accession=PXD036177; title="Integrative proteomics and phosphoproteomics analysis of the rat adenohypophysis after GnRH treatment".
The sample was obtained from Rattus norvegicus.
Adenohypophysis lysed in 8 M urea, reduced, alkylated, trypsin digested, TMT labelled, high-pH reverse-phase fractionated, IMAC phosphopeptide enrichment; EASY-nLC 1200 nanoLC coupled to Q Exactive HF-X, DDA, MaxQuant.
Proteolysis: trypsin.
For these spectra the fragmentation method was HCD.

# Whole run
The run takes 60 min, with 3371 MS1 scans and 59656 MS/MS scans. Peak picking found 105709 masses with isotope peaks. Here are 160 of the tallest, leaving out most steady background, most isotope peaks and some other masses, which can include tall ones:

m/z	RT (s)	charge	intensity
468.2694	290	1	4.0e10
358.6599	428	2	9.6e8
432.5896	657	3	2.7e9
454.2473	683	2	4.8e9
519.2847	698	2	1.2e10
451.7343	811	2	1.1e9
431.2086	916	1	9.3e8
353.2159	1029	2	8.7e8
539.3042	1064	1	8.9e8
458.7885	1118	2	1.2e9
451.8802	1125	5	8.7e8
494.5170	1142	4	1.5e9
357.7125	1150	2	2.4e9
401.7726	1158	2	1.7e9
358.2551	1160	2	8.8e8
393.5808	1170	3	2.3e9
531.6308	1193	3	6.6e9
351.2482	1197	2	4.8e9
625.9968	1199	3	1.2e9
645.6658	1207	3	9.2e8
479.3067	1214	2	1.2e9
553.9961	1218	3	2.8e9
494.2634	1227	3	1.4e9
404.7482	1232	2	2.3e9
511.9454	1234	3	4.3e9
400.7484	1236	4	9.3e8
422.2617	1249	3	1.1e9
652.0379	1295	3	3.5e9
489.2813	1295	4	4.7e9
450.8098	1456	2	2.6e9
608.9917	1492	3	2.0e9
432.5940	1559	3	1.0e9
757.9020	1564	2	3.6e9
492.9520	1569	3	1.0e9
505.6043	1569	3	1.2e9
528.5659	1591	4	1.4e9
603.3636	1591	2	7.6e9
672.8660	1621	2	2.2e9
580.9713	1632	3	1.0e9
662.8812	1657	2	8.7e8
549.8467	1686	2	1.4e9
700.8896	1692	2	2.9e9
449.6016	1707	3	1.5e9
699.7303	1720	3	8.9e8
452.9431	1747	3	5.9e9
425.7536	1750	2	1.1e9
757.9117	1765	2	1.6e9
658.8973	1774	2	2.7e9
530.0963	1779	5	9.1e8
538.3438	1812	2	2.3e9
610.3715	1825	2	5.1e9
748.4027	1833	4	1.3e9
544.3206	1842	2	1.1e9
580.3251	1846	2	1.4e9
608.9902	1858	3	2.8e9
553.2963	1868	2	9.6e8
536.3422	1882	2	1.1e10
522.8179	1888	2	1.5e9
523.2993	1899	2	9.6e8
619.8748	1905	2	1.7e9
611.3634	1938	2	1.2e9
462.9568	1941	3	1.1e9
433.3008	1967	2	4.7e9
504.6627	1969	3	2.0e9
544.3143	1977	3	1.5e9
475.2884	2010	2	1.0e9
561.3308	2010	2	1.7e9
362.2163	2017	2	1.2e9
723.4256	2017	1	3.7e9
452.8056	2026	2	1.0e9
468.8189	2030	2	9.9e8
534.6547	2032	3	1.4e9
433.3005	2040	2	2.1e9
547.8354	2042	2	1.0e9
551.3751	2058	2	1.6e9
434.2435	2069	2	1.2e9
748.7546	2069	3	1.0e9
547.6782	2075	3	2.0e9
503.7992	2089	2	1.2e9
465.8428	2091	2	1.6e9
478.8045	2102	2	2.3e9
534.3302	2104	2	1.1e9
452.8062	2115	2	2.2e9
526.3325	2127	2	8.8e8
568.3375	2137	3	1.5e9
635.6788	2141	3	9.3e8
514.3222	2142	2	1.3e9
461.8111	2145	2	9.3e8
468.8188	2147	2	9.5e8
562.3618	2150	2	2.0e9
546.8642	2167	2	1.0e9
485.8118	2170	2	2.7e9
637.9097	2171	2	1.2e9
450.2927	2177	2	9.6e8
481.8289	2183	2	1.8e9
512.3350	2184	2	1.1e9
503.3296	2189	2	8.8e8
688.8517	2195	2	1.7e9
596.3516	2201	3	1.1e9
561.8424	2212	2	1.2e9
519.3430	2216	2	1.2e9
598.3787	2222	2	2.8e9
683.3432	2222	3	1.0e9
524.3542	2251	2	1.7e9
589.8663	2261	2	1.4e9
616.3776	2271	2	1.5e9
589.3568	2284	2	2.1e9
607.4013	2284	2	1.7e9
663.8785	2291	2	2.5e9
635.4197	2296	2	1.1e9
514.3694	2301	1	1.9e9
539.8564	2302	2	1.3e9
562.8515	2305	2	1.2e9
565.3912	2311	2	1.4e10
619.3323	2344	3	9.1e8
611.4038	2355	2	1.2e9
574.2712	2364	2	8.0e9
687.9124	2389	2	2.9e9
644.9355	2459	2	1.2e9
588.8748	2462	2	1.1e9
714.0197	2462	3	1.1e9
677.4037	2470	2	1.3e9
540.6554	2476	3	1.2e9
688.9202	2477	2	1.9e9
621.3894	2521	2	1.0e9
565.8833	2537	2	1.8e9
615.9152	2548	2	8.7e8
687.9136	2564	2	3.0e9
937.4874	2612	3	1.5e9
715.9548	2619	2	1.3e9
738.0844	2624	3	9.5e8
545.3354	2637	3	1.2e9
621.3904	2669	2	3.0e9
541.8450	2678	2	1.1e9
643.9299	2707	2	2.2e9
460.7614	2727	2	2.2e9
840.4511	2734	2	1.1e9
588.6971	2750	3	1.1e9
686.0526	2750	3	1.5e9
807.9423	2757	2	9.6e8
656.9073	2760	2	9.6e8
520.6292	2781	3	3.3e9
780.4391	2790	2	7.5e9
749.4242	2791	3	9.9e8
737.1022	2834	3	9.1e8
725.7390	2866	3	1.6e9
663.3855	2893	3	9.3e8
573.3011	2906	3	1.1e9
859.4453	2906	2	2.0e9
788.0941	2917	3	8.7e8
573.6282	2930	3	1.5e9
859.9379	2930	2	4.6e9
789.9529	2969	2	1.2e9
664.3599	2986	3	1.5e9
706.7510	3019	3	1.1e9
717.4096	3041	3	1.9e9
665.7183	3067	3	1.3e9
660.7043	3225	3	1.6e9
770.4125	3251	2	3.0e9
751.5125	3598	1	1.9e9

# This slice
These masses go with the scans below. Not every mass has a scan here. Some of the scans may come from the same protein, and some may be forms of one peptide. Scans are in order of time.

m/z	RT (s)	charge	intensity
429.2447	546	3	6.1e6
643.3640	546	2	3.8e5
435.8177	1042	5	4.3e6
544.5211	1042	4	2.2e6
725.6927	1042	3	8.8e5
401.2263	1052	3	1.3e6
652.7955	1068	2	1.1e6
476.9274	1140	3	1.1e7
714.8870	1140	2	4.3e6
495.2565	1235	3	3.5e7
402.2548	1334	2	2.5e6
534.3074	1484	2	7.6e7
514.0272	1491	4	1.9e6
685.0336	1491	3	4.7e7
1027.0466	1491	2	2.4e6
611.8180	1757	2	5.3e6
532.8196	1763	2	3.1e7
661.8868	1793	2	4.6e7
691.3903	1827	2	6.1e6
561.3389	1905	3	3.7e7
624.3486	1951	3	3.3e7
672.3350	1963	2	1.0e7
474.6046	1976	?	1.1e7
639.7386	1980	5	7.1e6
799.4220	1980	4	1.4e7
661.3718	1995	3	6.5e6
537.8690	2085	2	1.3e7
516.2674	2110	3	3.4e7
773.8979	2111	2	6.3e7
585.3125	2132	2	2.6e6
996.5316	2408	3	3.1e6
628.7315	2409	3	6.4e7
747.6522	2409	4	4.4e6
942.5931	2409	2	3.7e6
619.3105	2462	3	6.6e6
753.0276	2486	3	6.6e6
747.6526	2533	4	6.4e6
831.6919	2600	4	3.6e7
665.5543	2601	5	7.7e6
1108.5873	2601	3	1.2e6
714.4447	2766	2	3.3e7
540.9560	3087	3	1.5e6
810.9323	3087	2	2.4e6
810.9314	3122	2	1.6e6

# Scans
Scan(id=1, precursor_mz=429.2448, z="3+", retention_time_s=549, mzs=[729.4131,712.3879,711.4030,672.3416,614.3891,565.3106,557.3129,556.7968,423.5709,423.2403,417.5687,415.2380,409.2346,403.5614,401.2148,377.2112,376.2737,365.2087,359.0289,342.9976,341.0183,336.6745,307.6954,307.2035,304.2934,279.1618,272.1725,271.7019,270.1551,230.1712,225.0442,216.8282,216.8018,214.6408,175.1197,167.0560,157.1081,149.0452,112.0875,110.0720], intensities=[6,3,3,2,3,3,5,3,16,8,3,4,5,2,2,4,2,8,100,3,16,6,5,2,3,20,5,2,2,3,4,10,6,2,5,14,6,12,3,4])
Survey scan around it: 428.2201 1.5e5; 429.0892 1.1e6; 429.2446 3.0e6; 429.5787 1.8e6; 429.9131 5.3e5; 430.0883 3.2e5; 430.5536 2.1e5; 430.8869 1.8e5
Rank 1: [TMT6plex]-LRDDERPR
Estimated probability: 0.99
Ions assigned: immonium R-NH3 (112.0875) | y1-H2O (157.1081) | y1 (175.1197) | y3(2+) (214.6408) | intact tag (230.1712) | y4-H2O(2+) (270.1551) | y2 (272.1725) | y4(2+) (279.1618) | b3(2+) (307.6954) | y5(2+) (336.6745) | b4(2+) (365.2087) | precursor-H2O(3+) (423.2403) | precursor-NH3(3+) (423.5709) | y4 (557.3129) | b3 (614.3891) | y5 (672.3416) | b4-H2O (711.4030) | b4-NH3 (712.3879) | b4 (729.4131)

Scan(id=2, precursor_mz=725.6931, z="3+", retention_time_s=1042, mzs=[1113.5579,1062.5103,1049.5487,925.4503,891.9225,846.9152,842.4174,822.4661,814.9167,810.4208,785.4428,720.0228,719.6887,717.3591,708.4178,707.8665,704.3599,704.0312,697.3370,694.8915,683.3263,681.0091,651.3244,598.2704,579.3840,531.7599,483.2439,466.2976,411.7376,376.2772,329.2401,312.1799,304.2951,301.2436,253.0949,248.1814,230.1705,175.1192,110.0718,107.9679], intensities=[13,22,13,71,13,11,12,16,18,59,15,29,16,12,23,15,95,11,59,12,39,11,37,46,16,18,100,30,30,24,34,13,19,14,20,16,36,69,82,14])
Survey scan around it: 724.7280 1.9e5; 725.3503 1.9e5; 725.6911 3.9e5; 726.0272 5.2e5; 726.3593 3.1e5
Rank 1: [TMT6plex]-VHLENM[Oxidation]GSHDIVDGNHR
Estimated probability: 0.99
Ions assigned: immonium H (110.0718) | y1 (175.1192) | intact tag (230.1705) | internal HD (253.0949) | a1 (301.2436) | y2 (312.1799) | b1 (329.2401) | b5(2+) (411.7376) | b2 (466.2976) | y4 (483.2439) | y9(2+) (531.7599) | b3 (579.3840) | y5 (598.2704) | b10(2+) (683.3263) | y6 (697.3370) | precursor-CH4SO(3+) (704.3599) | b4 (708.4178) | precursor-H2O(3+) (719.6887) | precursor-NH3(3+) (720.0228) | y7 (810.4208) | b5 (822.4661) | b13(2+) (846.9152) | y8 (925.4503) | y9 (1062.5103) | b8 (1113.5579)

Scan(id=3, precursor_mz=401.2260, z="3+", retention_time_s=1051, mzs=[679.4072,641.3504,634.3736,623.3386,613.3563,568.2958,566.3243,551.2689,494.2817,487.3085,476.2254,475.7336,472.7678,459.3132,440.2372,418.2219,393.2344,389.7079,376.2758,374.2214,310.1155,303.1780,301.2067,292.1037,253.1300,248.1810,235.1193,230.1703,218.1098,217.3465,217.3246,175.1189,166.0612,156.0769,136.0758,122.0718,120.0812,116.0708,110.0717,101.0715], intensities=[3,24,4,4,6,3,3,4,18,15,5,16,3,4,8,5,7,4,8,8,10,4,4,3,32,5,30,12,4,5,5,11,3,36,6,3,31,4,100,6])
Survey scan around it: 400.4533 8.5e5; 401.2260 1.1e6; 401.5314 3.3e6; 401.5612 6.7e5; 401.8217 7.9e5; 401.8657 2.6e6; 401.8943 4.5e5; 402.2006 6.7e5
Rank 1: [TMT6plex]-SGLFQHQR
Estimated probability: 0.99
Ions assigned: immonium Q (101.0715) | immonium H (110.0717) | immonium F (120.0812) | y1 (175.1189) | intact tag (230.1703) | y2 (303.1780) | b2 (374.2214) | y3 (440.2372) | a3 (459.3132) | b3 (487.3085) | y4-NH3 (551.2689) | y4 (568.2958) | b4 (634.3736)

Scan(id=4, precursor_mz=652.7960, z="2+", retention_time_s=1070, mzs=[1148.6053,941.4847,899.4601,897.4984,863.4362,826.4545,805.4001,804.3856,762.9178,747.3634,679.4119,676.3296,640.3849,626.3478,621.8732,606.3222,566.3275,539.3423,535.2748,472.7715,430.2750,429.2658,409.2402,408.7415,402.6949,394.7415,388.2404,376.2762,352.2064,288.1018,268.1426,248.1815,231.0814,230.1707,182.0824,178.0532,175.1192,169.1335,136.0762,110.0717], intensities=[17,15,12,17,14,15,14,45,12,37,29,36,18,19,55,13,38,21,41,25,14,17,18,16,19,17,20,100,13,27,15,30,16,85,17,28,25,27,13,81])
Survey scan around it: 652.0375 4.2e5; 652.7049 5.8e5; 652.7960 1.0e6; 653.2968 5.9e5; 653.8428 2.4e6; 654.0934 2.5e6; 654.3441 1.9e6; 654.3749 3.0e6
Rank 1: [TMT6plex]-C[Carbamidomethyl]ASQAGM[Oxidation]TAY
Estimated probability: 0.70
Ions assigned: immonium Y (136.0762) | y1 (182.0824) | intact tag (230.1707) | b4 (676.3296) | b5 (747.3634) | b6 (804.3856)

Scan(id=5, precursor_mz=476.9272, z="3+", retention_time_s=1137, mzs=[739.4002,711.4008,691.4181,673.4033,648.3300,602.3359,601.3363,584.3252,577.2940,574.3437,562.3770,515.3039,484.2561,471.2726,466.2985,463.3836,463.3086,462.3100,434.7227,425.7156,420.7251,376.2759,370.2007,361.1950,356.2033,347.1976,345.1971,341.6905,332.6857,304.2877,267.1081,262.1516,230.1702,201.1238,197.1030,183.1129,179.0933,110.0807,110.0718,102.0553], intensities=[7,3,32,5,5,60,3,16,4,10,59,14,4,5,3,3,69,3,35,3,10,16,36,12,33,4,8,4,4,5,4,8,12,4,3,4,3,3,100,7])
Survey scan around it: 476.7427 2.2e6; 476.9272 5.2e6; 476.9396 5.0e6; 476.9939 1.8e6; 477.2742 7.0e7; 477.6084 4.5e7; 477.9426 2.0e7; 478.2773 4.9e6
Rank 1: [TMT6plex]-VHSEVASLDSR
Estimated probability: 0.99
Ions assigned: immonium E (102.0553) | immonium H (110.0718) | intact tag (230.1702) | y2 (262.1516) | b4-H2O(2+) (332.6857) | b4(2+) (341.6905) | b2 (466.2985) | y5 (577.2940) | y6 (648.3300)
Apparently also in the isolation window: [TMT6plex]-DLGSHEVSK[TMT6plex], charge 3, m/z 477.27; its peaks: y1 (376.2759) | y2 (463.3086) | b3 (515.3039) | y3 (562.3770) | b4 (602.3359) | y4 (691.4181) | b5 (739.4002)

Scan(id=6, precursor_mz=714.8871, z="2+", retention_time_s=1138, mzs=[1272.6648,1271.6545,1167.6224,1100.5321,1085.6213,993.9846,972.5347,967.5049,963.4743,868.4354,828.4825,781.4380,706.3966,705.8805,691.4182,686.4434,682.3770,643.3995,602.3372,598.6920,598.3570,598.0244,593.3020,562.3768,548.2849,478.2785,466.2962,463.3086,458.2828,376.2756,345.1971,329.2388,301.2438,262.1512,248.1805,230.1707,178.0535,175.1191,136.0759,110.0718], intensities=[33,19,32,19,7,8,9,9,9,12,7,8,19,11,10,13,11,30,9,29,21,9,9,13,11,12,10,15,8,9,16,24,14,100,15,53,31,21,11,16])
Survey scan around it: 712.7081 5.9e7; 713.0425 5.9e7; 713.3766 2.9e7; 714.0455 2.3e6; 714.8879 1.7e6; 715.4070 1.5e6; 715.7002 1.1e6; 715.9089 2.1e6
Rank 1: [TMT6plex]-VHSEVASLDSR
Estimated probability: 0.99
Ions assigned: immonium H (110.0718) | y1 (175.1191) | intact tag (230.1707) | y2 (262.1512) | a1 (301.2438) | b1 (329.2388) | b2 (466.2962) | b4 (682.3770) | precursor-H2O(2+) (705.8805) | b5 (781.4380) | y9 (963.4743) | y10 (1100.5321) | b9 (1167.6224)
Apparently also in the isolation window: [TMT6plex]-DLGSHEVSK[TMT6plex], charge 2, m/z 715.41; its peaks: y1 (376.2756) | b2 (458.2828) | y2 (463.3086) | y3 (562.3768) | b4 (602.3372) | y4 (691.4182) | y5 (828.4825) | b6 (868.4354) | b7 (967.5049) | y7 (972.5347) | y8 (1085.6213)

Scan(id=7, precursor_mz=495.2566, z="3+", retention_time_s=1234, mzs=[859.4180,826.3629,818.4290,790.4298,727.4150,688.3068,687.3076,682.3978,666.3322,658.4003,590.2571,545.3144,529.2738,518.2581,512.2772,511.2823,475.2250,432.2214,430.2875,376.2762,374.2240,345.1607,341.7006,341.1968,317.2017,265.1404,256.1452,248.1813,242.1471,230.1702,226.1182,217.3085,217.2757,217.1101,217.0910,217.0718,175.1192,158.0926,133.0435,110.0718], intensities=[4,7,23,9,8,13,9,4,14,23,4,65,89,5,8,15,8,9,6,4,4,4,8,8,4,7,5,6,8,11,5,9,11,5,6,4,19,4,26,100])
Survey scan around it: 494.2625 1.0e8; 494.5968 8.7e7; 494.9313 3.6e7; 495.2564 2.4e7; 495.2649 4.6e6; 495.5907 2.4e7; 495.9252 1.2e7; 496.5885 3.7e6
Rank 1: [TMT6plex]-SLDIC[Carbamidomethyl]HPQER
Estimated probability: 0.99
Ions assigned: immonium H (110.0718) | immonium C(cam) (133.0435) | y1-NH3 (158.0926) | y1 (175.1192) | internal PQ (226.1182) | intact tag (230.1702) | y4(2+) (265.1404) | b1 (317.2017) | b2 (430.2875) | y3 (432.2214) | y4 (529.2738) | b3 (545.3144) | b4 (658.4003) | y5 (666.3322) | a5 (790.4298) | b5 (818.4290) | y6 (826.3629)
Apparently also in the isolation window: [TMT6plex]-SGHLGLPDEGNR, charge 3, m/z 494.26; its peaks: b2 (374.2240) | y4 (475.2250) | b3 (511.2823) | y5 (590.2571) | y6 (687.3076)

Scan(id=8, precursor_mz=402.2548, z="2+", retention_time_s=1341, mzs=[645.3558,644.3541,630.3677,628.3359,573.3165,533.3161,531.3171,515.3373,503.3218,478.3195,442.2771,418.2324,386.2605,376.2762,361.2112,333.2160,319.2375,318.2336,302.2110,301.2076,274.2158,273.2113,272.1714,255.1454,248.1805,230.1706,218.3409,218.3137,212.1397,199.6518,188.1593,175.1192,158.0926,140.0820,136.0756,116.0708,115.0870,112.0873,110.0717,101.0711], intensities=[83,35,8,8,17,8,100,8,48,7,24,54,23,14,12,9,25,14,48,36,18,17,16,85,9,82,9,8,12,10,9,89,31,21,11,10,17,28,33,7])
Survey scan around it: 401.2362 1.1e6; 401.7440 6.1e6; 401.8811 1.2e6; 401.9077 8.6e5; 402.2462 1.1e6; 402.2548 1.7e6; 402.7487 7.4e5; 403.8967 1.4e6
Rank 1: no confident match

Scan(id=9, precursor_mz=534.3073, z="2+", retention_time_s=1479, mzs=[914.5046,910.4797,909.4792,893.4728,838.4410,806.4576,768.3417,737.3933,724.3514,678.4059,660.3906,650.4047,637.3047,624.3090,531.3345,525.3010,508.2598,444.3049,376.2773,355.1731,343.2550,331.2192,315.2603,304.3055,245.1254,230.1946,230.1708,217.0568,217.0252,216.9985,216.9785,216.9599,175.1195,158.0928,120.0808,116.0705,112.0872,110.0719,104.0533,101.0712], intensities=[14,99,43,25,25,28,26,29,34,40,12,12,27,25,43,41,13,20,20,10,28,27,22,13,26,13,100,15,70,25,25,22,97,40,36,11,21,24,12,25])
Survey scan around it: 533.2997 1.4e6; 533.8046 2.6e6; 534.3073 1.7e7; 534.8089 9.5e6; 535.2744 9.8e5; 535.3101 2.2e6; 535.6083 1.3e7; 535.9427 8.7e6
Rank 1: [TMT6plex]-TISFQSR
Estimated probability: 0.99
Ions assigned: immonium Q (101.0712) | immonium R-NH3 (112.0872) | immonium F (120.0808) | y1-NH3 (158.0928) | y1 (175.1195) | intact tag (230.1708) | y2-NH3 (245.1254) | b1 (331.2192) | b2 (444.3049) | precursor-H2O(2+) (525.3010) | b3 (531.3345) | y5 (624.3090) | a4 (650.4047) | b4-H2O (660.3906) | b4 (678.4059) | y6 (737.3933) | b5 (806.4576)

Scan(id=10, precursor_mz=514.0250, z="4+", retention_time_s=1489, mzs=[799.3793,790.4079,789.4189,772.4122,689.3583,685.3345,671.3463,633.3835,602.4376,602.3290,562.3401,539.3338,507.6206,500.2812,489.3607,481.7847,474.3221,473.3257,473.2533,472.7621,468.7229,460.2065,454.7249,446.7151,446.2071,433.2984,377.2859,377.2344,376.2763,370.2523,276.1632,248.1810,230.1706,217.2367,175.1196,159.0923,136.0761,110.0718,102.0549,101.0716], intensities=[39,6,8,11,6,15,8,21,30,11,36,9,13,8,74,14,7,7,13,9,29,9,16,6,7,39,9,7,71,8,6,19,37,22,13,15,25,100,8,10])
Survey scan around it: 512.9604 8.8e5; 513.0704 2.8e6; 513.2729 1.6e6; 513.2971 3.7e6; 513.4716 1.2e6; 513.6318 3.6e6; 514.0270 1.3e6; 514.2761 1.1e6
Rank 1: [TMT6plex]-VEGSSTASSGSQLAEGK[TMT6plex]
Estimated probability: 0.90
Ions assigned: immonium Q (101.0716) | immonium E (102.0549) | intact tag (230.1706) | y1 (376.2763) | y2 (433.2984) | y7-NH3(2+) (472.7621) | y3 (562.3401) | b4 (602.3290) | y4 (633.3835) | b5-H2O (671.3463) | b5 (689.3583) | b6-H2O (772.4122) | b6 (790.4079)

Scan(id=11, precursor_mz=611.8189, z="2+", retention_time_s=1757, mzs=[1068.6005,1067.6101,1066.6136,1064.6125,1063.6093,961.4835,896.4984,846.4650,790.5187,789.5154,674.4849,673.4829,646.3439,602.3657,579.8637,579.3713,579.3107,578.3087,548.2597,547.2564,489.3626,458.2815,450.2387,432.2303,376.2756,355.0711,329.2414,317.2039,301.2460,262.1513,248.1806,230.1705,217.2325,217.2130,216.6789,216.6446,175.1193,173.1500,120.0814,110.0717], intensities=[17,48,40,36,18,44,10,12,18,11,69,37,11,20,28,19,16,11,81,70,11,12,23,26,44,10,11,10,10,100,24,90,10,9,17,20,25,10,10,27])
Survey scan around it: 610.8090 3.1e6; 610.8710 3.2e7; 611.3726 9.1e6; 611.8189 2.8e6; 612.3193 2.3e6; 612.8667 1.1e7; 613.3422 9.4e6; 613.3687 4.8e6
Rank 1: [TMT6plex]-WTEISDSR
Estimated probability: 0.70
Ions assigned: y1 (175.1193) | intact tag (230.1705) | y2 (262.1513) | b3 (646.3439) | b5 (846.4650) | b6 (961.4835)

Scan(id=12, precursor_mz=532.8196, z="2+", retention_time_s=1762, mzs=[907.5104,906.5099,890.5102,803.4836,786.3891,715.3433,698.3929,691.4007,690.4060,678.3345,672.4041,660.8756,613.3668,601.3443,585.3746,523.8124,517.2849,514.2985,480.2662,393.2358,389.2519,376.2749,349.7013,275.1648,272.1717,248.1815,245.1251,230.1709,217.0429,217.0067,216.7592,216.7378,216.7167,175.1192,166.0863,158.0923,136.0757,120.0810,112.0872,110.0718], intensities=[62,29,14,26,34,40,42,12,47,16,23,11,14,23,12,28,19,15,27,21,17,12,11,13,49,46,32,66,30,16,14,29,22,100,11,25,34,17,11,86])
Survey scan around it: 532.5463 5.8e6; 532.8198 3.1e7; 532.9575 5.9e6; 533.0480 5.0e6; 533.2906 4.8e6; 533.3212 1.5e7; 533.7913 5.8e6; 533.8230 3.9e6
Rank 1: [TMT6plex]-YSPILSR
Estimated probability: 0.98
Ions assigned: immonium R-NH3 (112.0872) | immonium Y (136.0757) | y1-NH3 (158.0923) | y1 (175.1192) | intact tag (230.1709) | y2-NH3 (245.1251) | b1 (393.2358) | b2 (480.2662) | precursor-H2O(2+) (523.8124) | y5 (585.3746) | y6 (672.4041) | b4 (690.4060) | b5 (803.4836) | b6 (890.5102)

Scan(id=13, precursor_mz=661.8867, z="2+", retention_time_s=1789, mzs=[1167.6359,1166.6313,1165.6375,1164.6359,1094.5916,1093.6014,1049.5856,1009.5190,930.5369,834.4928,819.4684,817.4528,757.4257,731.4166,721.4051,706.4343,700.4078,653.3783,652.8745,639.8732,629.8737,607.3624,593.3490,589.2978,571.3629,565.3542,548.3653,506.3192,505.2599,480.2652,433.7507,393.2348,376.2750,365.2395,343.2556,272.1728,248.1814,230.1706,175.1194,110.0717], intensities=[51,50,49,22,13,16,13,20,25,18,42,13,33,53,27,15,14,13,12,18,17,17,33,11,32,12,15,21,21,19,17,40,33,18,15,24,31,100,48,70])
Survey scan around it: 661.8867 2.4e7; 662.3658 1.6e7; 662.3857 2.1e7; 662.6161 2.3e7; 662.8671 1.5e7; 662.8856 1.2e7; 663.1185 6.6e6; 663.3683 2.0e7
Rank 1: [TMT6plex]-YLTVQNTVR
Estimated probability: 0.99
Ions assigned: y1 (175.1194) | intact tag (230.1706) | a1 (365.2395) | b1 (393.2348) | b2 (506.3192) | b3 (607.3624) | precursor-H2O(2+) (652.8745) | precursor-NH3(2+) (653.3783) | b4 (706.4343) | y7 (817.4528) | b5 (834.4928) | y8 (930.5369) | b7 (1049.5856)

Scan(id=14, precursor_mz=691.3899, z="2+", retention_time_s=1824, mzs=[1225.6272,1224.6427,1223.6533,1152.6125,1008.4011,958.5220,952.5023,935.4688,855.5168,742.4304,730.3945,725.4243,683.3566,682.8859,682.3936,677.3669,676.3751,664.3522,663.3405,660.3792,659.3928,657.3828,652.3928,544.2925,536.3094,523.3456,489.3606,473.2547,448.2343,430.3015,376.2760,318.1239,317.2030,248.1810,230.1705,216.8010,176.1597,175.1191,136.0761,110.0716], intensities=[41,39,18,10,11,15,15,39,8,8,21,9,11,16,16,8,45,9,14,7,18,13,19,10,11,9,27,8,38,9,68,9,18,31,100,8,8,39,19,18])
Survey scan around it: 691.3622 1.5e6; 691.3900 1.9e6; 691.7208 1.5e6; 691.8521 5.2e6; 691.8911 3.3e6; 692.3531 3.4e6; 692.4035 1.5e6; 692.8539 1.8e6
Rank 1: [TMT6plex]-SIGQDEFK[TMT6plex]
Estimated probability: 0.99
Ions assigned: intact tag (230.1705) | b1 (317.2030) | y1 (376.2760) | y2 (523.3456) | y3 (652.3928) | precursor-H2O(2+) (682.3936) | precursor-NH3(2+) (682.8859) | b5 (730.3945) | y6-NH3 (935.4688) | y6 (952.5023)

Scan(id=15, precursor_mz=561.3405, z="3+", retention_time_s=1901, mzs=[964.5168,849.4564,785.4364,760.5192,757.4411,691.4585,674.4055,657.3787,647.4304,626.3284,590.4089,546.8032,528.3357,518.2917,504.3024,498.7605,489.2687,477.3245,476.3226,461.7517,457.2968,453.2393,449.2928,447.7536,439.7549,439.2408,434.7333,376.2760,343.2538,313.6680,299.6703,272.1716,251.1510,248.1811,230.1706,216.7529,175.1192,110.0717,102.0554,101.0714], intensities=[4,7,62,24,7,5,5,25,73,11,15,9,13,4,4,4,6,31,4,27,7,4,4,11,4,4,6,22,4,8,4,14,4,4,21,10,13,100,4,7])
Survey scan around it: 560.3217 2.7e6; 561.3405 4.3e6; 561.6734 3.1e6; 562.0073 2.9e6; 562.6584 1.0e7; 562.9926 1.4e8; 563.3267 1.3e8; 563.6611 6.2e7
Rank 1: [TMT6plex]-NLAEQHLGLTK[TMT6plex]
Estimated probability: 0.99
Ions assigned: immonium Q (101.0714) | immonium E (102.0554) | immonium H (110.0717) | intact tag (230.1706) | internal HL (251.1510) | y1 (376.2760) | y6(2+) (449.2928) | b6-NH3(2+) (453.2393) | b2 (457.2968) | b6(2+) (461.7517) | y2 (477.3245) | b7(2+) (518.2917) | b3 (528.3357) | b8(2+) (546.8032) | y3 (590.4089) | y4 (647.4304) | b4 (657.3787) | a5 (757.4411) | y5 (760.5192) | b5 (785.4364)

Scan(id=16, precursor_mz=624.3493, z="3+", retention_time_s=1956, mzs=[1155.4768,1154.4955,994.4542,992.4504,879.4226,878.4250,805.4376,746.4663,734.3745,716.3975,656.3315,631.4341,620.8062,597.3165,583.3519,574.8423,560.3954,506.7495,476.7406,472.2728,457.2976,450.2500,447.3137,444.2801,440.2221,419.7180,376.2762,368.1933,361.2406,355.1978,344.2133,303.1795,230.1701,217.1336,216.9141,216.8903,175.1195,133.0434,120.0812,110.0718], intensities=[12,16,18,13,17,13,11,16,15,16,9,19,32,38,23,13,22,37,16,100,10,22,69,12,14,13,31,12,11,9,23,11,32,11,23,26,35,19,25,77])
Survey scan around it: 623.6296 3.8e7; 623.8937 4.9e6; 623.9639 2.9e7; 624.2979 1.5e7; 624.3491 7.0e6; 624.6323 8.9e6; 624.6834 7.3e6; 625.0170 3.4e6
Rank 1: [TMT6plex]-NIHDTSDLDAIAK[TMT6plex]
Estimated probability: 0.99
Ions assigned: immonium H (110.0718) | intact tag (230.1701) | b1 (344.2133) | b4(2+) (355.1978) | y1 (376.2762) | y2 (447.3137) | b2 (457.2976) | b7(2+) (506.7495) | y3 (560.3954) | b9(2+) (620.8062) | y4 (631.4341) | b10(2+) (656.3315) | y5 (746.4663)
Apparently also in the isolation window: [TMT6plex]-NQPFC[Carbamidomethyl]DGSHFFQR, charge 3, m/z 623.63; its peaks: y1 (175.1195) | y2 (303.1795) | y3 (450.2500) | b2 (472.2728) | y4 (597.3165) | b4 (716.3975) | y5 (734.3745) | y7 (878.4250)

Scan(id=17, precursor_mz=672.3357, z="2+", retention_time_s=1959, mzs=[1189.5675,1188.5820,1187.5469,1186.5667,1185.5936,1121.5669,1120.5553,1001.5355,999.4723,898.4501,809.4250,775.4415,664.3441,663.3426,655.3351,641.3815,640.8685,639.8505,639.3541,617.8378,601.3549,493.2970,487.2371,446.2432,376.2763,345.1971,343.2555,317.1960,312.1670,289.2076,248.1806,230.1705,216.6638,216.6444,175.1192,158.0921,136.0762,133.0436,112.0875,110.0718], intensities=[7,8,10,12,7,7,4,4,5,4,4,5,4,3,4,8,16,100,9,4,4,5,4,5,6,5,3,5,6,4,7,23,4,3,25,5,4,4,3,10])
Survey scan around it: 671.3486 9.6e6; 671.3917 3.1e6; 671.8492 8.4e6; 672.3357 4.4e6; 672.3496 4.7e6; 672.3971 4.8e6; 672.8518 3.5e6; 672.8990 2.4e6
Rank 1: [TMT6plex]-DYFISC[Carbamidomethyl]PGR
Estimated probability: 0.90
Ions assigned: immonium R-NH3 (112.0875) | immonium C(cam) (133.0436) | immonium Y (136.0762) | y1-NH3 (158.0921) | y1 (175.1192) | intact tag (230.1705) | y3-NH3 (312.1670) | a1 (317.1960) | b1 (345.1971) | b3 (655.3351) | y8 (999.4723)

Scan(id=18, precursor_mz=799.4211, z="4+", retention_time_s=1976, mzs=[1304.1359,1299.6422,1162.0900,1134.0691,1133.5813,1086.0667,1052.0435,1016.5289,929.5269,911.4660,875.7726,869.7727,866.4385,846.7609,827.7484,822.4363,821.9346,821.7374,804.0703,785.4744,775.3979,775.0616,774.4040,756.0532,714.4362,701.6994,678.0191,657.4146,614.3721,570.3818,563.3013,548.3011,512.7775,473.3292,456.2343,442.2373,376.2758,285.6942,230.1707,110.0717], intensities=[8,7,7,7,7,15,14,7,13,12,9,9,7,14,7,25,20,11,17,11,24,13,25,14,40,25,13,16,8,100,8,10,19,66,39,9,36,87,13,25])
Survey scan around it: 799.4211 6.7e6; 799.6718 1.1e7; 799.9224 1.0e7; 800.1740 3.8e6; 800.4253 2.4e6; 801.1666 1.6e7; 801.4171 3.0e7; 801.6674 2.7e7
Rank 1: [TMT6plex]-VGEVC[Carbamidomethyl]HITC[Carbamidomethyl]K[TMT6plex]PEYAYGSAGSPPK[TMT6plex]
Estimated probability: 0.99
Ions assigned: immonium H (110.0717) | intact tag (230.1707) | y3(2+) (285.6942) | y1 (376.2758) | b6(2+) (456.2343) | y2 (473.3292) | b7(2+) (512.7775) | b10(3+) (548.3011) | b8(2+) (563.3013) | y3 (570.3818) | b4 (614.3721) | y4 (657.4146) | b13(3+) (678.0191) | b14(3+) (701.6994) | y5 (714.4362) | b15(3+) (756.0532) | b5 (774.4040) | b16(3+) (775.0616) | b16(3+) 13C (775.3979) | y6 (785.4744) | b17(3+) (804.0703) | b18(3+) (827.7484) | b19(3+) (846.7609) | b20(3+) (875.7726) | b6 (911.4660) | y8 (929.5269) | b13(2+) (1016.5289) | b14(2+) (1052.0435) | y16(2+) (1086.0667) | b15(2+) (1133.5813) | b16(2+) (1162.0900) | b20-H2O(2+) (1304.1359)

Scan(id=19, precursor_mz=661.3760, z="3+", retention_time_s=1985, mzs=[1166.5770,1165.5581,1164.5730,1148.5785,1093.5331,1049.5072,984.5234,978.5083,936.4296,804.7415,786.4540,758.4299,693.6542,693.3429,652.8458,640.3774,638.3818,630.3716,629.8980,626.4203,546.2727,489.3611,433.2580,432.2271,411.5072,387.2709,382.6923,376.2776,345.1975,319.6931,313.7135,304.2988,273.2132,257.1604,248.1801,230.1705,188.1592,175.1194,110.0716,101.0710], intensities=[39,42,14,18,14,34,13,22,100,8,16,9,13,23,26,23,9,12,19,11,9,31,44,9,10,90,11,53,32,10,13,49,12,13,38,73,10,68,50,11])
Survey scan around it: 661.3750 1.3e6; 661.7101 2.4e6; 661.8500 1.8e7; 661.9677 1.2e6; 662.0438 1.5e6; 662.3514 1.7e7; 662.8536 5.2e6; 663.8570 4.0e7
Rank 1: [TMT6plex]-LASHLNLAM[Oxidation]C[Carbamidomethyl]HLK[TMT6plex]
Estimated probability: 0.99
Ions assigned: immonium H (110.0716) | intact tag (230.1705) | y3(2+) (313.7135) | b4(2+) (319.6931) | y1 (376.2776) | b6(2+) (433.2580) | y2 (489.3611) | y3 (626.4203) | b4 (638.3818) | y4 (786.4540)

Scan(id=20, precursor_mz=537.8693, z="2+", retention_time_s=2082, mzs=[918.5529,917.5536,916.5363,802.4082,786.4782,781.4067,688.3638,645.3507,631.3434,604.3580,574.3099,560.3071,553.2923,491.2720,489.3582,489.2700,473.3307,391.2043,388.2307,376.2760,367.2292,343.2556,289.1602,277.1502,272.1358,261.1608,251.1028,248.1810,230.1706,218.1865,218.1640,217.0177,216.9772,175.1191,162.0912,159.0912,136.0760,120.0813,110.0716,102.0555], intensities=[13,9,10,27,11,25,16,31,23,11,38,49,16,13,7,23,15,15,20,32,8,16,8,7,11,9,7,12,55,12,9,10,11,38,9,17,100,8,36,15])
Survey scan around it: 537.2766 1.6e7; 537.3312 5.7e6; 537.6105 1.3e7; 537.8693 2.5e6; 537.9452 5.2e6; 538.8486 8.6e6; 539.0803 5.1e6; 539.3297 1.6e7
Rank 1: not identified

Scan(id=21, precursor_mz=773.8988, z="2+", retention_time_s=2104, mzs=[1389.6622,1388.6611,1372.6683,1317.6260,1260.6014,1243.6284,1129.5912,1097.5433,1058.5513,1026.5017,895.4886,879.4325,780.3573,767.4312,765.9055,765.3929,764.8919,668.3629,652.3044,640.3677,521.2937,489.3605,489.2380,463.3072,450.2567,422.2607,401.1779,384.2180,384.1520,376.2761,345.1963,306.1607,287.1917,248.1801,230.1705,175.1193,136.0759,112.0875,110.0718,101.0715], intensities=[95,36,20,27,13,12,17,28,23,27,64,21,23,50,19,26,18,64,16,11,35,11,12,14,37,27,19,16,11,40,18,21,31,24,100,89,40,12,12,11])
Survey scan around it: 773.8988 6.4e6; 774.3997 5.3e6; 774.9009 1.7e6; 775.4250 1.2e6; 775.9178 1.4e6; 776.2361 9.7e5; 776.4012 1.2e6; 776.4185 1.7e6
Rank 1: [TMT6plex]-GYAFVQYANER
Estimated probability: 0.99
Ions assigned: immonium Q (101.0715) | immonium R-NH3 (112.0875) | immonium Y (136.0759) | y1 (175.1193) | intact tag (230.1705) | b1 (287.1917) | y3-NH3 (401.1779) | a2 (422.2607) | b2 (450.2567) | y4 (489.2380) | b3 (521.2937) | a4 (640.3677) | y5 (652.3044) | b4 (668.3629) | precursor-H2O(2+) (764.8919) | precursor-NH3(2+) (765.3929) | b5 (767.4312) | y6 (780.3573) | y7 (879.4325) | b6 (895.4886) | y8 (1026.5017) | b7 (1058.5513) | y9 (1097.5433) | b8 (1129.5912) | b9 (1243.6284) | y10 (1260.6014) | b10 (1372.6683)

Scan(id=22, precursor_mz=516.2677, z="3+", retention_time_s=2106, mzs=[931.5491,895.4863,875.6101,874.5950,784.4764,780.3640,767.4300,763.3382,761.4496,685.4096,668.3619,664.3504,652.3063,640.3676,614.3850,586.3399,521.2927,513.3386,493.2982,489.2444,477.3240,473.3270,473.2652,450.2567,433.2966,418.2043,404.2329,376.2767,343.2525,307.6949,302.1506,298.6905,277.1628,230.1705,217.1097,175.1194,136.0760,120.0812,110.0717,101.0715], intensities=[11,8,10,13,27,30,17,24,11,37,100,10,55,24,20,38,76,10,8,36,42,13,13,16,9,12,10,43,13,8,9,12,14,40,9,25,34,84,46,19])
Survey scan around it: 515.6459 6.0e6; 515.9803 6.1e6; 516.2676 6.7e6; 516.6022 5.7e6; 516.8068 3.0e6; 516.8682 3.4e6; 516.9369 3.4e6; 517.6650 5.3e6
Same neutral mass as scan 21, in a different charge state and at about the same time. Recurring here: scan 21's b3, b4, b5, b6, y1, y4, y5 and y6.
Rank 1: [TMT6plex]-GYAFVQYANER
Estimated probability: 0.99
Ions assigned: immonium Q (101.0715) | immonium F (120.0812) | immonium Y (136.0760) | y1 (175.1194) | intact tag (230.1705) | y3 (418.2043) | b2 (450.2567) | y4 (489.2444) | a3 (493.2982) | b3 (521.2927) | a4 (640.3676) | y5 (652.3063) | b4 (668.3619) | y6-NH3 (763.3382) | b5 (767.4300) | y6 (780.3640) | b6 (895.4863)
Apparently also in the isolation window: [TMT6plex]-DQLVVFHTK[TMT6plex], charge 3, m/z 515.65; its peaks: y1 (376.2767) | y2 (477.3240) | b3 (586.3399) | y3 (614.3850) | b4 (685.4096) | y4 (761.4496) | b5 (784.4764) | b6 (931.5491)

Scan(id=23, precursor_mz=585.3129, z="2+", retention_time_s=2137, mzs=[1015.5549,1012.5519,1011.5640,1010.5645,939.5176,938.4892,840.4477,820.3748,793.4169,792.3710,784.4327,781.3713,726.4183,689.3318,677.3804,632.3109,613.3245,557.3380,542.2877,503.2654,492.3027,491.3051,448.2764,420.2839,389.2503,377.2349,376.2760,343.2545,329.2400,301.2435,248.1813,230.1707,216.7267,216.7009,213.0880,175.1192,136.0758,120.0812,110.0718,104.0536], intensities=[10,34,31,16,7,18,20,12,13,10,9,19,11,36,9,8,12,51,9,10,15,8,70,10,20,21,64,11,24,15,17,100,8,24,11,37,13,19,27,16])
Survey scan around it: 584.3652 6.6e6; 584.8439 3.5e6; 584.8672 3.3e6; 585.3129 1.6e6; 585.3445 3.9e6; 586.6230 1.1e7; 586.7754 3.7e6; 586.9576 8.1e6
Rank 1: [TMT6plex]-SYWDTLR
Estimated probability: 0.45
Not ruled out: [TMT6plex]-M[Oxidation]QFETLR (confidence 0.35)
The fragments do not clearly separate these candidates.
Ions assigned, assuming the first: immonium Y (136.0758) | y1 (175.1192) | intact tag (230.1707) | y3 (389.2503) | b4 (781.3713)

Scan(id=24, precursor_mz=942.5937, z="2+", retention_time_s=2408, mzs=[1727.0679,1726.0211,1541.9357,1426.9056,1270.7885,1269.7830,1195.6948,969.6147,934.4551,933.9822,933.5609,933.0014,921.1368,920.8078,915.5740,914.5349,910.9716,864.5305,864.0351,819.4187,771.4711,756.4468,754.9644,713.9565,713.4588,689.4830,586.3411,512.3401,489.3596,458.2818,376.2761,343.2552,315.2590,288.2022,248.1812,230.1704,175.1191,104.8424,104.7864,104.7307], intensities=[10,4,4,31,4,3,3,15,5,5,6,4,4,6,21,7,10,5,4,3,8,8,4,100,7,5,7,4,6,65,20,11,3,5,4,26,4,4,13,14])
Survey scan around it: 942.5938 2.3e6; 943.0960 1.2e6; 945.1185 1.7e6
Rank 1: [TMT6plex]-LDPGK[TMT6plex]PESILK[TMT6plex]
Estimated probability: 0.99
Ions assigned: intact tag (230.1704) | a1 (315.2590) | b1 (343.2552) | y1 (376.2761) | b2 (458.2818) | y2 (489.3596) | internal PGK[TMT6plex] (512.3401) | y4 (689.4830) | y9(2+) (713.9565) | b10(2+) (754.9644) | y10(2+) (771.4711) | y6 (915.5740) | b5 (969.6147) | y9 (1426.9056) | y10 (1541.9357)

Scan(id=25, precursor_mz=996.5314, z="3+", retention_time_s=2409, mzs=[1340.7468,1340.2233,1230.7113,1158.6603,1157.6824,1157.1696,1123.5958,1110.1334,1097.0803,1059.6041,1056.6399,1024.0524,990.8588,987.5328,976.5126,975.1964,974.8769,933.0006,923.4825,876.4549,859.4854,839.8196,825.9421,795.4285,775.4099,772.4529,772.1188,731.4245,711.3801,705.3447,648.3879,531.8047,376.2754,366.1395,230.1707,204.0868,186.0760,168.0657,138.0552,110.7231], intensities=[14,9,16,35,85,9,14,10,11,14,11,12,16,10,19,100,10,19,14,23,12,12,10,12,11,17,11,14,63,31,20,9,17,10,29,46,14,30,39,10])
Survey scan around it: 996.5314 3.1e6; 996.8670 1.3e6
Rank 1: [TMT6plex]-MQTDK[TMT6plex]PFDQTTISLQM[Oxidation]GTNK[TMT6plex]
Estimated probability: 0.99
Ions assigned: intact tag (230.1707) | y1 (376.2754) | b5(2+) (531.8047) | y4 (648.3879) | b4 (705.3447) | b8(2+) (711.3801) | y5-CH4SO (731.4245) | b9(2+) (775.4099) | y5 (795.4285) | y6-CH4SO (859.4854) | b11(2+) (876.4549) | y6 (923.4825) | b12(2+) (933.0006) | precursor-CH4SO(3+) (975.1964) | b13(2+) (976.5126) | precursor-NH3(3+) (990.8588) | b14-H2O(2+) (1024.0524) | y8-CH4SO (1059.6041) | b15(2+) (1097.0803) | y8 (1123.5958)

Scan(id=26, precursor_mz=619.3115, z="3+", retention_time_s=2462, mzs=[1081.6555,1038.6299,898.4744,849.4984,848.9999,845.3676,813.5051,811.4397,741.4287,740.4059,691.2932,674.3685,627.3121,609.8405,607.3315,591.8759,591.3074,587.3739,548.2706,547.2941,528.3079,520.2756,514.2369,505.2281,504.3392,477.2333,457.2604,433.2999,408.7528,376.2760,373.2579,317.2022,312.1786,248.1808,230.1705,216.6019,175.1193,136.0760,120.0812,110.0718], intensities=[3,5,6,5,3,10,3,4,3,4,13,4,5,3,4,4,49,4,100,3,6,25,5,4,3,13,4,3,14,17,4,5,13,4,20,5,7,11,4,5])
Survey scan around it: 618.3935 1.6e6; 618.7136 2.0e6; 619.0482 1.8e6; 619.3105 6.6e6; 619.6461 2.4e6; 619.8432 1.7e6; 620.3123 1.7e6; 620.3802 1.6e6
Rank 1: [TMT6plex]-C[Carbamidomethyl]N[Deamidated]ADPGLSALLSDHR
Estimated probability: 0.99
Ions assigned: immonium H (110.0718) | y1 (175.1193) | intact tag (230.1705) | y2 (312.1786) | a2 (477.2333) | b2 (505.2281) | y4 (514.2369) | a3 (548.2706) | b4 (691.2932) | y6 (740.4059) | y7 (811.4397) | b6 (845.3676) | y8 (898.4744)

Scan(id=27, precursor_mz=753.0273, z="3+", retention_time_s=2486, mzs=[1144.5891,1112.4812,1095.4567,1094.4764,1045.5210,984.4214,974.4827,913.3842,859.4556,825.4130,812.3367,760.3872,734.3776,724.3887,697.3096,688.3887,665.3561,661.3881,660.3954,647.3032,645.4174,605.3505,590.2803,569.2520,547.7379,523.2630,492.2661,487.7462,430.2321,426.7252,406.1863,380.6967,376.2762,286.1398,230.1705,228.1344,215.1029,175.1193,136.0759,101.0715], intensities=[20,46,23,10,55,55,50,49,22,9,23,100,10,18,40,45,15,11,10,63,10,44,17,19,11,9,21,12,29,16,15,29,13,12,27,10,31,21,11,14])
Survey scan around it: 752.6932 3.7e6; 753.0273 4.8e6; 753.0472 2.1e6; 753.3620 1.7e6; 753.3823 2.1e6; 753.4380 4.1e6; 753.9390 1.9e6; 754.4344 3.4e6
Rank 1: [TMT6plex]-C[Carbamidomethyl]AEGLVDAVQATDQYC[Carbamidomethyl]AR at M+1
Estimated probability: 0.99
Ions assigned: immonium Q (101.0715) | immonium Y (136.0759) | y1 (175.1193) | internal VD (215.1029) | internal VQ (228.1344) | intact tag (230.1705) | internal VDA (286.1398) | y3 (406.1863) | y9-H2O(2+) (547.7379) | y4 (569.2520) | b3 (590.2803) | b4 (647.3032) | y5 (697.3096) | b5 (760.3872) | y6 (812.3367) | b6 (859.4556) | y7 (913.3842) | b7 (974.4827) | y8 (984.4214) | b8 (1045.5210) | y9-H2O (1094.4764) | y9-NH3 (1095.4567) | y9 (1112.4812) | b9 (1144.5891)

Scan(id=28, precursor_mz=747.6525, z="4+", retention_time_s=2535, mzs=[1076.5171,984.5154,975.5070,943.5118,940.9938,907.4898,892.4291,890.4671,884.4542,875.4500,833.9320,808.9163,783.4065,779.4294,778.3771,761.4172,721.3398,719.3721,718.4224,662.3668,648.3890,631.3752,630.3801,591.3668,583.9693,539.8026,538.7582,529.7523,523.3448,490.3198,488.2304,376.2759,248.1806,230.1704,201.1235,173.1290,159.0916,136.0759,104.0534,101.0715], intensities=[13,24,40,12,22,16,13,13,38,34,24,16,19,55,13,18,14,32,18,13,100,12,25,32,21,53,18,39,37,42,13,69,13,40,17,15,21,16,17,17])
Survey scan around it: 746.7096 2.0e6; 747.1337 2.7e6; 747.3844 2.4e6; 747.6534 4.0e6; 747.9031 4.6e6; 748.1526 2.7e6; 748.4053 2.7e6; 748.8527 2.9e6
Rank 1: [TMT6plex]-M[Oxidation]QTDK[TMT6plex]PFDQTTISLQMGTNK[TMT6plex]
Estimated probability: 0.99
Ions assigned: immonium Q (101.0715) | immonium M (104.0534) | internal IS-CO (173.1290) | internal IS (201.1235) | intact tag (230.1704) | y1 (376.2759) | y2 (490.3198) | b5(2+) (539.8026) | y3 (591.3668) | y4-H2O (630.3801) | y4 (648.3890) | b8(2+) (719.3721) | b4 (721.3398) | y5-H2O (761.4172) | y5 (779.4294) | b9(2+) (783.4065) | b10(2+) (833.9320) | b11-H2O(2+) (875.4500) | b11(2+) (884.4542) | y6-NH3 (890.4671) | y6 (907.4898) | b12(2+) (940.9938) | b13-H2O(2+) (975.5070) | b13(2+) (984.5154)

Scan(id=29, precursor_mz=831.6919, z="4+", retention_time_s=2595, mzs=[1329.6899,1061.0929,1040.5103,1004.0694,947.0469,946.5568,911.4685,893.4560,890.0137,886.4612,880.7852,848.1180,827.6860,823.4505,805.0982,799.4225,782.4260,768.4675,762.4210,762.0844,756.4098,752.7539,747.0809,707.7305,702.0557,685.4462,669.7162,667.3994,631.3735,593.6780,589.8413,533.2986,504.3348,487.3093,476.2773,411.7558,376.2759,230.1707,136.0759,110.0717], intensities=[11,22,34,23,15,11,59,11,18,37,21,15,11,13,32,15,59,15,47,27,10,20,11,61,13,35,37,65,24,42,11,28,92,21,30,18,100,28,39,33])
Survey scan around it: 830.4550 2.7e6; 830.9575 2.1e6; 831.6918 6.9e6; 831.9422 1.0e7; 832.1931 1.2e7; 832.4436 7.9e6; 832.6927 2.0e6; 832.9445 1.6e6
Rank 1: [TMT6plex]-LLTQHENIK[TMT6plex]NEIDNYEEDYQK[TMT6plex]
Estimated probability: 0.99
Ions assigned: immonium H (110.0717) | immonium Y (136.0759) | intact tag (230.1707) | y1 (376.2759) | b5(2+) (411.7558) | b6(2+) (476.2773) | y2-NH3 (487.3093) | y2 (504.3348) | b7(2+) (533.2986) | b8(2+) (589.8413) | b11(3+) (593.6780) | b12(3+) (631.3735) | y3 (667.3994) | b13(3+) (669.7162) | b4 (685.4462) | b14(3+) (707.7305) | b15(3+) (762.0844) | b15(3+) 13C (762.4210) | b9(2+) (768.4675) | y4 (782.4260) | b16(3+) (805.0982) | b17(3+) (848.1180) | b18(3+) (886.4612) | b11(2+) (890.0137) | y5-H2O (893.4560) | y5 (911.4685) | b12(2+) (946.5568) | b13(2+) (1004.0694) | y6 (1040.5103) | b14(2+) (1061.0929)

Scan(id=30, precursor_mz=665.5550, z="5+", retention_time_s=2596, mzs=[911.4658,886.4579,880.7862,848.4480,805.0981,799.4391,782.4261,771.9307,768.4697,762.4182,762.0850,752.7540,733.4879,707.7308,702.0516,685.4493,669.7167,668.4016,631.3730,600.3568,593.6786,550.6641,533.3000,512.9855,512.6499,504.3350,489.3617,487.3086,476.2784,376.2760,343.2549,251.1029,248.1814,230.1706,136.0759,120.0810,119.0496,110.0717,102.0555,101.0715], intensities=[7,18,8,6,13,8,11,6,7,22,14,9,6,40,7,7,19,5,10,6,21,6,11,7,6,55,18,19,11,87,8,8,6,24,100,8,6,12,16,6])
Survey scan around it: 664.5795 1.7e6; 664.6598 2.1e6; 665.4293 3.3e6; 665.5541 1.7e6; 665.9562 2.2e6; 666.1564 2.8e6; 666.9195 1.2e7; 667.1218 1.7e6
The same neutral mass as scan 29, in a different charge state and at about the same time. Recurring here: scan 29's b14(3+), b15(3+), b16(3+), b18(3+), y1, y2, y4 and y5.
Rank 1: [TMT6plex]-LLTQHENIK[TMT6plex]NEIDNYEEDYQK[TMT6plex]
Estimated probability: 0.99
Ions assigned: immonium Q (101.0715) | immonium E (102.0555) | immonium H (110.0717) | immonium Y (136.0759) | intact tag (230.1706) | b1 (343.2549) | y1 (376.2760) | b6(2+) (476.2784) | y2-NH3 (487.3086) | y2 (504.3350) | b9(3+) (512.6499) | b9(3+) 13C (512.9855) | b7(2+) (533.3000) | b10(3+) (550.6641) | b11(3+) (593.6786) | b12(3+) (631.3730) | b13(3+) (669.7167) | b4 (685.4493) | b14(3+) (707.7308) | b15(3+) (762.0850) | b15(3+) 13C (762.4182) | b9(2+) (768.4697) | y4 (782.4261) | b16(3+) (805.0981) | b18(3+) (886.4579) | y5 (911.4658)

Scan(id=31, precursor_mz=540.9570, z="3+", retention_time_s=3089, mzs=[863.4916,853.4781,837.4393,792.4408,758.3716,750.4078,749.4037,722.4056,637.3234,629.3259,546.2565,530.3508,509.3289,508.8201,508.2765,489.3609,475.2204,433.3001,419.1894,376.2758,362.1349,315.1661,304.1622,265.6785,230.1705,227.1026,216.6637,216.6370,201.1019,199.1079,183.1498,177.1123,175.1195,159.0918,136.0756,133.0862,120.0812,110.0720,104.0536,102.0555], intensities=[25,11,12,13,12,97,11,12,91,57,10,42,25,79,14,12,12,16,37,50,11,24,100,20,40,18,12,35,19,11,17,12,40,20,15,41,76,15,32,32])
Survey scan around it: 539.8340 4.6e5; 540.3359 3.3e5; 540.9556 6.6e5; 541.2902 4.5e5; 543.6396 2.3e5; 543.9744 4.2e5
Rank 1: [TMT6plex]-FMELLEPLN[Deamidated]ER
Estimated probability: 0.99
Ions assigned: immonium E (102.0555) | immonium M (104.0536) | immonium F (120.0812) | y1 (175.1195) | internal EP-CO (199.1079) | internal EP (227.1026) | intact tag (230.1705) | y2 (304.1622) | y5(2+) (315.1661) | y3 (419.1894) | b2 (508.2765) | y5 (629.3259) | b3 (637.3234) | b4 (750.4078) | y6 (758.3716) | b5 (863.4916)

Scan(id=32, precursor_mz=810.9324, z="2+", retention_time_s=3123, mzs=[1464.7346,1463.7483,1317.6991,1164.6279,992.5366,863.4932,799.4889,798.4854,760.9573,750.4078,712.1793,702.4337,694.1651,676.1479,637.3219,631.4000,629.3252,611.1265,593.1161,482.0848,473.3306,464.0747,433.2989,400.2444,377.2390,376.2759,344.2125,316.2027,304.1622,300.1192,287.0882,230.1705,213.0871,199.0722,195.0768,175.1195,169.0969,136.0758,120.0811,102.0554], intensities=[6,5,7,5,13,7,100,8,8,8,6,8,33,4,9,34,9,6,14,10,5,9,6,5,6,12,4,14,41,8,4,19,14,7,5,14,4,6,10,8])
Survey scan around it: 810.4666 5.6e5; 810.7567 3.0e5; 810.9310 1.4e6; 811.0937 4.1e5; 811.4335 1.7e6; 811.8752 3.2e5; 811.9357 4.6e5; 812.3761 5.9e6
The same neutral mass as scan 31, at another charge. Recurring here: scan 31's b3, b4, b5, y1, y2 and y5.
Rank 1: [TMT6plex]-FMELLEPLN[Deamidated]ER
Estimated probability: 0.99
Ions assigned: immonium E (102.0554) | immonium F (120.0811) | y1 (175.1195) | intact tag (230.1705) | y2 (304.1622) | b1 (377.2390) | y5 (629.3252) | b3 (637.3219) | b4 (750.4078) | b5 (863.4932) | b6 (992.5366) | b9 (1317.6991)

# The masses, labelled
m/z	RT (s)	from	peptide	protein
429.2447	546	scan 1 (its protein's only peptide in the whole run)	[TMT6plex]-LRDDERPR	Lemd2 (rests on one peptide)
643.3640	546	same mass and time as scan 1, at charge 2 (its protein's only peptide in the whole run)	[TMT6plex]-LRDDERPR	Lemd2 (rests on one peptide)
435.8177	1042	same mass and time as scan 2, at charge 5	[TMT6plex]-VHLENM[Oxidation]GSHDIVDGNHR	Sptbn1
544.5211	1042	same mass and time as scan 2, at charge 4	[TMT6plex]-VHLENM[Oxidation]GSHDIVDGNHR	Sptbn1
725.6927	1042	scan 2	[TMT6plex]-VHLENM[Oxidation]GSHDIVDGNHR	Sptbn1
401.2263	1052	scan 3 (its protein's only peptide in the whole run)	[TMT6plex]-SGLFQHQR	Zscan26 (rests on one peptide)
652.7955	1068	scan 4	[TMT6plex]-C[Carbamidomethyl]ASQAGM[Oxidation]TAY (uncertain)	Cnn3, if the peptide is right
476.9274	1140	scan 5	[TMT6plex]-VHSEVASLDSR	Acot9
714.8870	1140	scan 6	[TMT6plex]-VHSEVASLDSR	Acot9
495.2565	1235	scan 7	[TMT6plex]-SLDIC[Carbamidomethyl]HPQER	Acot9
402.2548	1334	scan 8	unknown	-
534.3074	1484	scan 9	[TMT6plex]-TISFQSR	Acot9
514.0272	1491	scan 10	[TMT6plex]-VEGSSTASSGSQLAEGK[TMT6plex]	Fam120a
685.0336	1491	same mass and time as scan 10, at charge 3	[TMT6plex]-VEGSSTASSGSQLAEGK[TMT6plex]	Fam120a
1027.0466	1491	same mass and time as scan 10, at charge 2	[TMT6plex]-VEGSSTASSGSQLAEGK[TMT6plex]	Fam120a
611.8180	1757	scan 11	[TMT6plex]-WTEISDSR (uncertain)	Tbrg4, if the peptide is right
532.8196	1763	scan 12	[TMT6plex]-YSPILSR	Cog1
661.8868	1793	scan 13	[TMT6plex]-YLTVQNTVR	Acot9
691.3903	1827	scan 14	[TMT6plex]-SIGQDEFK[TMT6plex]	Micu3
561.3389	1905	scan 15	[TMT6plex]-NLAEQHLGLTK[TMT6plex]	Sptbn1
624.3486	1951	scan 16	[TMT6plex]-NIHDTSDLDAIAK[TMT6plex]	Fam120a
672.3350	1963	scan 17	[TMT6plex]-DYFISC[Carbamidomethyl]PGR	Hpx
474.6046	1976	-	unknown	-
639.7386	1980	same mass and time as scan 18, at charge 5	[TMT6plex]-VGEVC[Carbamidomethyl]HITC[Carbamidomethyl]K[TMT6plex]PEYAYGSAGSPPK[TMT6plex]	Fkbp4
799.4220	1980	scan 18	[TMT6plex]-VGEVC[Carbamidomethyl]HITC[Carbamidomethyl]K[TMT6plex]PEYAYGSAGSPPK[TMT6plex]	Fkbp4
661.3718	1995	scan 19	[TMT6plex]-LASHLNLAM[Oxidation]C[Carbamidomethyl]HLK[TMT6plex]	Fkbp4
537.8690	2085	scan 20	unknown	-
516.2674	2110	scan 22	[TMT6plex]-GYAFVQYANER	Raly
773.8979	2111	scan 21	[TMT6plex]-GYAFVQYANER	Raly
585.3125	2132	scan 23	[TMT6plex]-SYWDTLR (only a guess)	Micu3, if the peptide is right
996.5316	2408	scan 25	[TMT6plex]-MQTDK[TMT6plex]PFDQTTISLQM[Oxidation]GTNK[TMT6plex]	Cnn3
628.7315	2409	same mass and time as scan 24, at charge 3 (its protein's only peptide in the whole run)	[TMT6plex]-LDPGK[TMT6plex]PESILK[TMT6plex]	Mesd (rests on one peptide)
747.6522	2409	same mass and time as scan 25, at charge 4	[TMT6plex]-MQTDK[TMT6plex]PFDQTTISLQM[Oxidation]GTNK[TMT6plex]	Cnn3
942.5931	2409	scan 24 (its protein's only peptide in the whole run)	[TMT6plex]-LDPGK[TMT6plex]PESILK[TMT6plex]	Mesd (rests on one peptide)
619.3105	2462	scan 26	[TMT6plex]-C[Carbamidomethyl]N[Deamidated]ADPGLSALLSDHR	Hpx
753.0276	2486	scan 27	[TMT6plex]-C[Carbamidomethyl]AEGLVDAVQATDQYC[Carbamidomethyl]AR at M+1	Cog1
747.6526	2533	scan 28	[TMT6plex]-M[Oxidation]QTDK[TMT6plex]PFDQTTISLQMGTNK[TMT6plex]	Cnn3
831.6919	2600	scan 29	[TMT6plex]-LLTQHENIK[TMT6plex]NEIDNYEEDYQK[TMT6plex]	Sptbn1
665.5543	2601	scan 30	[TMT6plex]-LLTQHENIK[TMT6plex]NEIDNYEEDYQK[TMT6plex]	Sptbn1
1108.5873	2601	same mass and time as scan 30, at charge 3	[TMT6plex]-LLTQHENIK[TMT6plex]NEIDNYEEDYQK[TMT6plex]	Sptbn1
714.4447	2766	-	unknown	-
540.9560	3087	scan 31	[TMT6plex]-FMELLEPLN[Deamidated]ER	Sptbn1
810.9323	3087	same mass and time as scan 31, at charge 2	[TMT6plex]-FMELLEPLN[Deamidated]ER	Sptbn1
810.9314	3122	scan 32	[TMT6plex]-FMELLEPLN[Deamidated]ER	Sptbn1

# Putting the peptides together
- Scans 2, 15, 29, 30, 31 and 32: 4 peptides of Spectrin beta chain (Sptbn1, A6JQC5). These scans cover residues 128-144, 239-249, 1100-1120 and 1467-1477 of its 2363 residues.
- Scans 5, 6, 7, 9 and 13: 4 peptides of Acyl-CoA thioesterase 9 (Acot9, Q5U2X8). These scans cover residues 103-111, 273-279, 295-304 and 373-383 of its 439 residues.
- Scans 10 and 16: 2 peptides of Family with sequence similarity 120 member A (Fam120a, D4AB03). These scans cover residues 292-304 and 501-517 of its 1116 residues.
- Scans 12 and 27: 2 peptides of Conserved oligomeric Golgi complex subunit 1 (Cog1, A0A8I6AFV4). These scans cover residues 94-111 and 187-193 of its 1002 residues.
- Scans 17 and 26: 2 peptides of Hemopexin (Hpx, P20059). These scans cover residues 225-233 and 255-269 of its 460 residues.
- Scans 18 and 19: 2 peptides of Peptidyl-prolyl cis-trans isomerase FKBP4 (Fkbp4, Q9QVC8). These scans cover residues 99-121 and 319-331 of its 458 residues.